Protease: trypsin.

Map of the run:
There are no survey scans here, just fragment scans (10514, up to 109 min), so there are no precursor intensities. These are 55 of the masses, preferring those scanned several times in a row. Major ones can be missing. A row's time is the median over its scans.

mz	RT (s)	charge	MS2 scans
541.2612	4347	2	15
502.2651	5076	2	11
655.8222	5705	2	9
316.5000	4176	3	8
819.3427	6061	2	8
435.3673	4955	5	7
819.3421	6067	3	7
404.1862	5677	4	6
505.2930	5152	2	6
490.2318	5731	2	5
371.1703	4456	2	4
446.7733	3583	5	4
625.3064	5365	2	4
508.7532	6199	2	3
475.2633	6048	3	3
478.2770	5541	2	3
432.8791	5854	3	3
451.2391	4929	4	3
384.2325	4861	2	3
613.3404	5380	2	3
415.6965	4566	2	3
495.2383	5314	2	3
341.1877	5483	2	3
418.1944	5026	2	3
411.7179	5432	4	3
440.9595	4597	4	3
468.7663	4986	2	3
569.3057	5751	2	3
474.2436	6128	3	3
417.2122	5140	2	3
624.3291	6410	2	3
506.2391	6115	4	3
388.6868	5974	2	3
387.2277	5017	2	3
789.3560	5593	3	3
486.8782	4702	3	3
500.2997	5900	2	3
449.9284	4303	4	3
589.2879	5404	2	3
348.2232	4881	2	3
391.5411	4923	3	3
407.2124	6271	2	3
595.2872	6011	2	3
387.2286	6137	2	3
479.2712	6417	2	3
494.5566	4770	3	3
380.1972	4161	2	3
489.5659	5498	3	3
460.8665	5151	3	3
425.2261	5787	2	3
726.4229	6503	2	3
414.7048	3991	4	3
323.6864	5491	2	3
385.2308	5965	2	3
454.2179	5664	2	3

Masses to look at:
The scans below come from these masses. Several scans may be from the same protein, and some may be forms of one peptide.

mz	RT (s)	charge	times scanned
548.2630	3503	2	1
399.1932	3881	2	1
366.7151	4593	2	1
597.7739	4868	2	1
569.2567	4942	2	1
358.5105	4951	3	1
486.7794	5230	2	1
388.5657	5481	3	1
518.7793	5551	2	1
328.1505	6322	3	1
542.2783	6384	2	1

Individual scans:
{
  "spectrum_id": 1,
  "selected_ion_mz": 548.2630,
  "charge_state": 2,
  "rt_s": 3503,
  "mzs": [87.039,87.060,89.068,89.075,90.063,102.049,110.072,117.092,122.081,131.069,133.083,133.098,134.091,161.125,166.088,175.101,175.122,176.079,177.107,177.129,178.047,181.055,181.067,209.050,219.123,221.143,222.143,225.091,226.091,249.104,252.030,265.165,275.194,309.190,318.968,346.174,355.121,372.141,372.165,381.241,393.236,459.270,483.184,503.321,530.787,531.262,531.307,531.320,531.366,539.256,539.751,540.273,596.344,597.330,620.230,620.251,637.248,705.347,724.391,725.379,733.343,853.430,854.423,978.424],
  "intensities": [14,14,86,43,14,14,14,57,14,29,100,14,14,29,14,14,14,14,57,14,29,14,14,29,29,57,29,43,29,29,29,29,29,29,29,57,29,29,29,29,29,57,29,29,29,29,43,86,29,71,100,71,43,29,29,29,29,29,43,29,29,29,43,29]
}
Fragment matches:
| m/z | ion |
|---|---|
| 175.122 | y1 +R |
| 346.174 | y3 +GN |
| 459.270 | y4 +I |
| 596.344 | y5 +H |
| 724.391 | y6 +Q |
| 853.430 | y7 +E |
| 372.141 | b3 +QNE |
| 637.248 | b5 +QH |
| 225.091 | b2-18 |
| 226.091 | b2-17 |
| 355.121 | b3-17 |
| 483.184 | b4-17 |
| 620.251 | b5-17 |
| 733.343 | b6-17 |
| 539.256 | precursor-18^2 |
| 539.751 | precursor-17^2 |
| 110.072 | Imm-H |
Interpretation: QNEQHIGNR, 90%
From: Protein RecA (recA, P42445)

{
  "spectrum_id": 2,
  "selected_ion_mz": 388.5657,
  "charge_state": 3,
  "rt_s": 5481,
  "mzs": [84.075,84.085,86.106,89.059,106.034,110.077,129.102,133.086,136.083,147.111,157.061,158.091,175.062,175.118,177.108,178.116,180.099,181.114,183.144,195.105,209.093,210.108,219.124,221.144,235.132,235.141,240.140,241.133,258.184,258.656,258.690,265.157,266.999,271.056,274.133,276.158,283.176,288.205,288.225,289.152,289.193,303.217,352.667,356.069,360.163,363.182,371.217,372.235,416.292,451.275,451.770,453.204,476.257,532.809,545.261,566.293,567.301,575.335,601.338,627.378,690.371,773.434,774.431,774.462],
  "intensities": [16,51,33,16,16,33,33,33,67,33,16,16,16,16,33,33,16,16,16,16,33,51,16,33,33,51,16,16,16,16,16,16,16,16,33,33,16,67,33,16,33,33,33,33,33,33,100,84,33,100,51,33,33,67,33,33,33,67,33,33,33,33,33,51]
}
Fragment matches:
| m/z | ion |
|---|---|
| 175.118 | y1 +R |
| 303.217 | y2 +K |
| 416.292 | y3 +I |
| 258.184 | y4^2 +V |
| 773.434 | y6 +EE |
| 451.275 | y7^2 +K |
| 532.809 | y8^2 +Y |
| 158.091 | y1-17 |
| 627.378 | y5-17 |
| 235.141 | a2 |
| 451.770 | y7^2+i |
| 774.431 | y6+i |
Interpretation: VYKEEVIKR, 99%
From: Putative phosphate permease HP_1491 (HP_1491, O26024) (or a close relative)

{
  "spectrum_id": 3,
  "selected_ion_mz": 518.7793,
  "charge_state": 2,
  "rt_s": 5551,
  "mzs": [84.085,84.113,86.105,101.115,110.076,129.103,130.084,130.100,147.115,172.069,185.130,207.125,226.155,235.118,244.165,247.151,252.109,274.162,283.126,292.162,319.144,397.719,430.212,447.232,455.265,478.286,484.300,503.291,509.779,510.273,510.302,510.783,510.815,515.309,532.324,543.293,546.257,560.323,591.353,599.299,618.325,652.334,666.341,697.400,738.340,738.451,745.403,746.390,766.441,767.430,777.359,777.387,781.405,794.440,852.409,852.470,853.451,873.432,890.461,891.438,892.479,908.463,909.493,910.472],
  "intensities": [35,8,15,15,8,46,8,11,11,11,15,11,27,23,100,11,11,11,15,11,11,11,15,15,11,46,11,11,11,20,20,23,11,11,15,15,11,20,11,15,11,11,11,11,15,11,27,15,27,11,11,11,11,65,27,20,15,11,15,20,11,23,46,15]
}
Fragment matches:
| m/z | ion |
|---|---|
| 147.115 | y1 +K |
| 484.300 | y4 +HSL |
| 745.403 | y6 +FN |
| 908.463 | y7 +Y |
| 292.162 | b2 +KY |
| 777.359 | b6 |
| 890.461 | b7 +L |
| 129.103 | y1-18 |
| 130.084 | y1-17 |
| 891.438 | y7-17 |
| 274.162 | b2-18 |
| 873.432 | b7-17 |
| 509.779 | precursor-18^2 |
| 510.273 | precursor-17^2 |
| 510.783 | precursor-17^2+i |
Interpretation: KYFNHSLK, 99%
From: Methionine--tRNA ligase (metG, P56127)

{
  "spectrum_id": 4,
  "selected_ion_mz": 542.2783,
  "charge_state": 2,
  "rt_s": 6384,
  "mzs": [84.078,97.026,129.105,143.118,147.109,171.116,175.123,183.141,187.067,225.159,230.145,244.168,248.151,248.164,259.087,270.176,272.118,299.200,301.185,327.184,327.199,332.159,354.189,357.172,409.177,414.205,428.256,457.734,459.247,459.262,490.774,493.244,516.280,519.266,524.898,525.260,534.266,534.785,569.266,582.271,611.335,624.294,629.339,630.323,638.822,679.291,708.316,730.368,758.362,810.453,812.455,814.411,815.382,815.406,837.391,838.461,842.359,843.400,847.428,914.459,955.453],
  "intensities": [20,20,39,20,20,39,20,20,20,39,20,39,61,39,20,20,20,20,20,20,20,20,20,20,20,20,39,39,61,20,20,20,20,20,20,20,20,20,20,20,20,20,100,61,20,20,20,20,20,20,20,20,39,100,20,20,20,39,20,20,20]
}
Fragment matches:
| m/z | ion |
|---|---|
| 147.109 | y1 +K |
| 248.164 | y2 +T |
| 519.266 | y5 +VGD |
| 679.291 | y6 +C[Carbamidomethyl] |
| 842.359 | y7 +Y |
| 955.453 | y8 +L |
| 230.145 | y2-18 |
| 225.159 | b2-17 |
| 84.078 | Imm-K-17 |
Interpretation: KLYC[Carbamidomethyl]VGDTK, 90%
From: DNA protecting protein DprA (B0X56_01860, A0ABD6QYI8)

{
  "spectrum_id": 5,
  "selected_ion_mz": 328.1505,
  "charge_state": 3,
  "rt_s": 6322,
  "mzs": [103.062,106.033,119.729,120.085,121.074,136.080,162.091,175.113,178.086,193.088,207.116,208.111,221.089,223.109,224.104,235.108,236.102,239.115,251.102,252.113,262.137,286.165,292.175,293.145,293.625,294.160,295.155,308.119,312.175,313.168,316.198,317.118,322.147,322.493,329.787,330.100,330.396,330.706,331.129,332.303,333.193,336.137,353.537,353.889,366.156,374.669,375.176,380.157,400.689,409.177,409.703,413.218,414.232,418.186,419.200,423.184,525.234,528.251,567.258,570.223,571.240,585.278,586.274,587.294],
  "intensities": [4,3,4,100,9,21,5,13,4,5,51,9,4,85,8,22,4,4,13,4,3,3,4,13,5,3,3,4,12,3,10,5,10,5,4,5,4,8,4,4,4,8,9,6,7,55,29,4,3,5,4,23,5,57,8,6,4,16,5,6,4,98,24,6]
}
Fragment matches:
| m/z | ion |
|---|---|
| 175.113 | y1 +R |
| 312.175 | y2 +H |
| 413.218 | y3 +T |
| 207.116 | y3^2 |
| 528.251 | y4 +D |
| 585.278 | y5 +G |
| 293.145 | y5^2 |
| 374.669 | y6^2 +Y |
| 418.186 | y7^2 +S |
| 235.108 | b2 +FS |
| 570.223 | b5 +YGD |
| 295.155 | y2-17 |
| 567.258 | y5-18 |
| 366.156 | y6-17^2 |
| 409.177 | y7-18^2 |
| 380.157 | b3-18 |
| 120.085 | a1 |
| 322.147 | precursor-18^3 |
| 221.089 | int(YG) |
| 223.109 | int(SY-28) |
| 239.115 | int(TH) |
| 251.102 | int(SY) |
| 308.119 | int(SYG) |
| 375.176 | y6^2+i |
| 586.274 | y5+i |
Interpretation: FSYGDTHR, 99%
From: Catalase (katA, P77872)

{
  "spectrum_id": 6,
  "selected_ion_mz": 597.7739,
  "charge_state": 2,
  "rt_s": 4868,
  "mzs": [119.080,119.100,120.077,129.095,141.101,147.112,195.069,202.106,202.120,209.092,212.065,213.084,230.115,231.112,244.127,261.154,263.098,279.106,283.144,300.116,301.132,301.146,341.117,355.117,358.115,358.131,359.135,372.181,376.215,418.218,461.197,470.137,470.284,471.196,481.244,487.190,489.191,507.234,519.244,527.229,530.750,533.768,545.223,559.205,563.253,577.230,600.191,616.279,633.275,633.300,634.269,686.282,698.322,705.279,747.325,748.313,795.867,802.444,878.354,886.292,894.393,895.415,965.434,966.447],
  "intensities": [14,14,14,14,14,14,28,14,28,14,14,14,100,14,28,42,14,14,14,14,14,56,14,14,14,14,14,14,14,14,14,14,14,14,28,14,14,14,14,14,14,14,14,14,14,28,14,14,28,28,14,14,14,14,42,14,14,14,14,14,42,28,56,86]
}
Fragment matches:
| m/z | ion |
|---|---|
| 147.112 | y1 +K |
| 261.154 | y2 +N |
| 519.244 | y4 +EE |
| 633.275 | y5 +N |
| 747.325 | y6 +N |
| 894.393 | y7 +F |
| 965.434 | y8 +A |
| 230.115 | b2 +TQ |
| 301.146 | b3 +A |
| 244.127 | y2-17 |
| 372.181 | y3-18 |
| 213.084 | b2-17 |
| 283.144 | b3-18 |
| 545.223 | b5-17 |
| 202.120 | a2 |
| 358.131 | int(NNE) |
| 634.269 | y5+i |
Interpretation: TQAFNNEENK, 99%
From: Uncharacterized protein (BIZ48_06910, A0A0J8H959)

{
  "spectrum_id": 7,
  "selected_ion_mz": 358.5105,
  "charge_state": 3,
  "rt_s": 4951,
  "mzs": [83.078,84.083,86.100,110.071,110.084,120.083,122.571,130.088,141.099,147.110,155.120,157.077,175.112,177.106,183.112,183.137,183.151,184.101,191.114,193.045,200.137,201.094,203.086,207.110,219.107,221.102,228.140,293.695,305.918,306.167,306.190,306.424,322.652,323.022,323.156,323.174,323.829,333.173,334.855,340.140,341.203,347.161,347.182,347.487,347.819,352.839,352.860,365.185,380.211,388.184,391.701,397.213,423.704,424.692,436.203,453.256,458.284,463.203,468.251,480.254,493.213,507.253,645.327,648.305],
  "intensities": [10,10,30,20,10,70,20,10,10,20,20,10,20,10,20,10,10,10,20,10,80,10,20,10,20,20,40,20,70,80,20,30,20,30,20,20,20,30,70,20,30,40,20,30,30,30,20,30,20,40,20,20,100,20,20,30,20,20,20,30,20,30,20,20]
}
Fragment matches:
| m/z | ion |
|---|---|
| 147.110 | y1 +K |
| 365.185 | y3 +AM[Oxidation] |
| 507.253 | y5 +AA |
| 322.652 | y6^2 +H |
| 388.184 | y7^2 +M |
| 423.704 | y8^2 +A |
| 480.254 | y9^2 +I |
| 228.140 | b2 +NI |
| 130.088 | y1-17 |
| 391.701 | y8-64^2 |
| 200.137 | a2 |
| 352.839 | precursor-17^3 |
| 340.140 | int(AMH) |
| 84.083 | Imm-K-17 |
| 110.071 | Imm-H |
Interpretation: NIAMHAAAM[Oxidation]K, 99%
From: Elongation factor Ts (tsf, P55975)

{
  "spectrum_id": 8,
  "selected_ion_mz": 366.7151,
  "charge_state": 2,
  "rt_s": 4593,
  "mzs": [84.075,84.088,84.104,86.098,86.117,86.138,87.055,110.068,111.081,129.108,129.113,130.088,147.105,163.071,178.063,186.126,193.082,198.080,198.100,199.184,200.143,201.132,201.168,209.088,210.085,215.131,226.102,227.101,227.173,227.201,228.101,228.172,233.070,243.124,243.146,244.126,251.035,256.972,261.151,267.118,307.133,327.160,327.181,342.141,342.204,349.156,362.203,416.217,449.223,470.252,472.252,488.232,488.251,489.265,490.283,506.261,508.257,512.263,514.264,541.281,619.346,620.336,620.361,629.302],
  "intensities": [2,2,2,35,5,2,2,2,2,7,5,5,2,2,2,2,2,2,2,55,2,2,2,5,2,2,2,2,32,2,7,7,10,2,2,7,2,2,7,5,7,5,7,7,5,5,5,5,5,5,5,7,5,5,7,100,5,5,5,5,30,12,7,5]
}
Fragment matches:
| m/z | ion |
|---|---|
| 261.151 | y2 +NK |
| 362.203 | y3 +T |
| 449.223 | y4 +S |
| 506.261 | y5 +G |
| 619.346 | y6 +L |
| 227.173 | b2 +LL |
| 130.088 | y1-17 |
| 243.146 | y2-18 |
| 244.126 | y2-17 |
| 488.251 | y5-18 |
| 199.184 | a2 |
| 86.098 | Imm-L/I |
| 87.055 | Imm-N |
Interpretation: LLGSTNK, 99%
From: a variant or close relative of Fructose-bisphosphate aldolase (fba, P56109)

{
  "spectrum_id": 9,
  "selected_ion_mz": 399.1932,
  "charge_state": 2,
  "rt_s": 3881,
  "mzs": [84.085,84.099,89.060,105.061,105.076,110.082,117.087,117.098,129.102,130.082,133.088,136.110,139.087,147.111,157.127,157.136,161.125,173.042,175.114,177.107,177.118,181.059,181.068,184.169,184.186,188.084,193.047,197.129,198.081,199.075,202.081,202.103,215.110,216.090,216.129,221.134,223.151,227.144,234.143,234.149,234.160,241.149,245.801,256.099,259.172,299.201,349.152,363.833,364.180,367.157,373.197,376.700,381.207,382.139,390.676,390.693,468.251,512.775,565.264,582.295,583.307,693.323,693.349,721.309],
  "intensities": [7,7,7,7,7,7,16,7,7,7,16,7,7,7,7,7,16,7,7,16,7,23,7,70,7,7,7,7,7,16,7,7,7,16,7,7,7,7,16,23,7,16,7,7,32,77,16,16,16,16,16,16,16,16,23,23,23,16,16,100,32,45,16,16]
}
Fragment matches:
| m/z | ion |
|---|---|
| 147.111 | y1 +K |
| 234.143 | y2 +S |
| 381.207 | y3 +F |
| 468.251 | y4 +S |
| 582.295 | y5 +N |
| 216.090 | b2 +SQ |
| 129.102 | y1-18 |
| 130.082 | y1-17 |
| 216.129 | y2-18 |
| 364.180 | y3-17 |
| 565.264 | y5-17 |
| 693.323 | y6-17 |
| 198.081 | b2-18 |
| 199.075 | b2-17 |
| 390.676 | precursor-17^2 |
| 349.152 | int(NSF) |
| 583.307 | y5+i |
Interpretation: SQNSFSK, 99%
From: UPF0323 lipoprotein HP_0232 (HP_0232, O25018) (or a close relative)

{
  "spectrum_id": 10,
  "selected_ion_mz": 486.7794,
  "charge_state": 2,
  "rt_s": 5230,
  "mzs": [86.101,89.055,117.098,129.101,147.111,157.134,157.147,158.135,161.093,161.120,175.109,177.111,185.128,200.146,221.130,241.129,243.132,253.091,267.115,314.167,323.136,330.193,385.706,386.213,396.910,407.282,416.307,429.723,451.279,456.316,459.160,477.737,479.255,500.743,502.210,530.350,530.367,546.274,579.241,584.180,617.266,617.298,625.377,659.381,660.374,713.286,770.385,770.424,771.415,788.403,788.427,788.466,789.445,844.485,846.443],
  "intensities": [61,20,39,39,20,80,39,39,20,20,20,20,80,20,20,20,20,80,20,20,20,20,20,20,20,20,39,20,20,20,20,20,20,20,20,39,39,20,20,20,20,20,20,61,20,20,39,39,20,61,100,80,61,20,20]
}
Fragment matches:
| m/z | ion |
|---|---|
| 147.111 | y1 +K |
| 416.307 | y3 +RL |
| 530.350 | y4 +N |
| 659.381 | y5 +E |
| 330.193 | y5^2 |
| 788.427 | y6 +E |
| 185.128 | b2 +AL |
| 314.167 | b3 +E |
| 129.101 | y1-18 |
| 770.424 | y6-18 |
| 771.415 | y6-17 |
| 385.706 | y6-18^2 |
| 386.213 | y6-17^2 |
| 157.134 | a2 |
| 660.374 | y5+i |
Interpretation: ALEENRLK, 99%
From: 2,3,4,5-tetrahydropyridine-2,6-dicarboxylate N-succinyltransferase (dapD, O25343)

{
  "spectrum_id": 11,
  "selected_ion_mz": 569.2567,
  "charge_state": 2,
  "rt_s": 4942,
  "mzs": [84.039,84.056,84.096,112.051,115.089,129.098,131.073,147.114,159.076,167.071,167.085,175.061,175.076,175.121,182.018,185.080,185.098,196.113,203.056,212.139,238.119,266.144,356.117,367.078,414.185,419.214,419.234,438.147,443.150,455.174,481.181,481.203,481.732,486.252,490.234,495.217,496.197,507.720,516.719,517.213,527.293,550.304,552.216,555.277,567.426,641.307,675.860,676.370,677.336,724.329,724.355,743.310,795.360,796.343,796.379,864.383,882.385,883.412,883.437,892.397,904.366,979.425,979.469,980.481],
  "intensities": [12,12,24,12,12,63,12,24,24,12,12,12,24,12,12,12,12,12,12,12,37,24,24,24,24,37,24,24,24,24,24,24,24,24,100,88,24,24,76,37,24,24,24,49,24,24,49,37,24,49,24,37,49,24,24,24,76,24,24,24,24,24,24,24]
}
Fragment matches:
| m/z | ion |
|---|---|
| 147.114 | y1 +K |
| 419.234 | y5 |
| 724.329 | y8 +SSM |
| 795.360 | y9 +A |
| 882.385 | y10 +S |
| 979.469 | y11 +P |
| 490.234 | y11^2 |
| 159.076 | b2 +SA |
| 414.185 | b5 +PSA |
| 904.366 | b11 |
| 864.383 | y10-18 |
| 481.732 | y11-17^2 |
| 238.119 | b3-18 |
| 980.481 | y11+i |
Interpretation: SAPSASSMGGASK, 90%
From: UPF0323 lipoprotein HP_0232 (HP_0232, O25018)

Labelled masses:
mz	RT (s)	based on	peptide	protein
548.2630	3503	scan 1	QNEQHIGNR	recA
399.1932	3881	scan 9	SQNSFSK	HP_0232 (or a close relative)
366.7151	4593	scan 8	LLGSTNK	a variant or close relative of fba
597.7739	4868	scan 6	TQAFNNEENK	Uncharacterized protein (A0A0J8H959)
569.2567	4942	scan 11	SAPSASSMGGASK	HP_0232
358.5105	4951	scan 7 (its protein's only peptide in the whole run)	NIAMHAAAM[Oxidation]K	tsf (rests on one peptide)
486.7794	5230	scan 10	ALEENRLK	dapD
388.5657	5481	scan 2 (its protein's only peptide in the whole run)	VYKEEVIKR	HP_1491 (or a close relative) (rests on one peptide)
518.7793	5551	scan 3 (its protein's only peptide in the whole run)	KYFNHSLK	metG (rests on one peptide)
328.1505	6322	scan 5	FSYGDTHR	katA
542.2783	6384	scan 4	KLYC[Carbamidomethyl]VGDTK	DNA protecting protein DprA (A0ABD6QYI8)

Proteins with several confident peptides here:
- Scans 9 and 11: 2 peptides of UPF0323 lipoprotein HP_0232 (HP_0232, O25018). These scans cover residues 170-189 of its 215 residues. 1 of the peptides could also come from a close relative.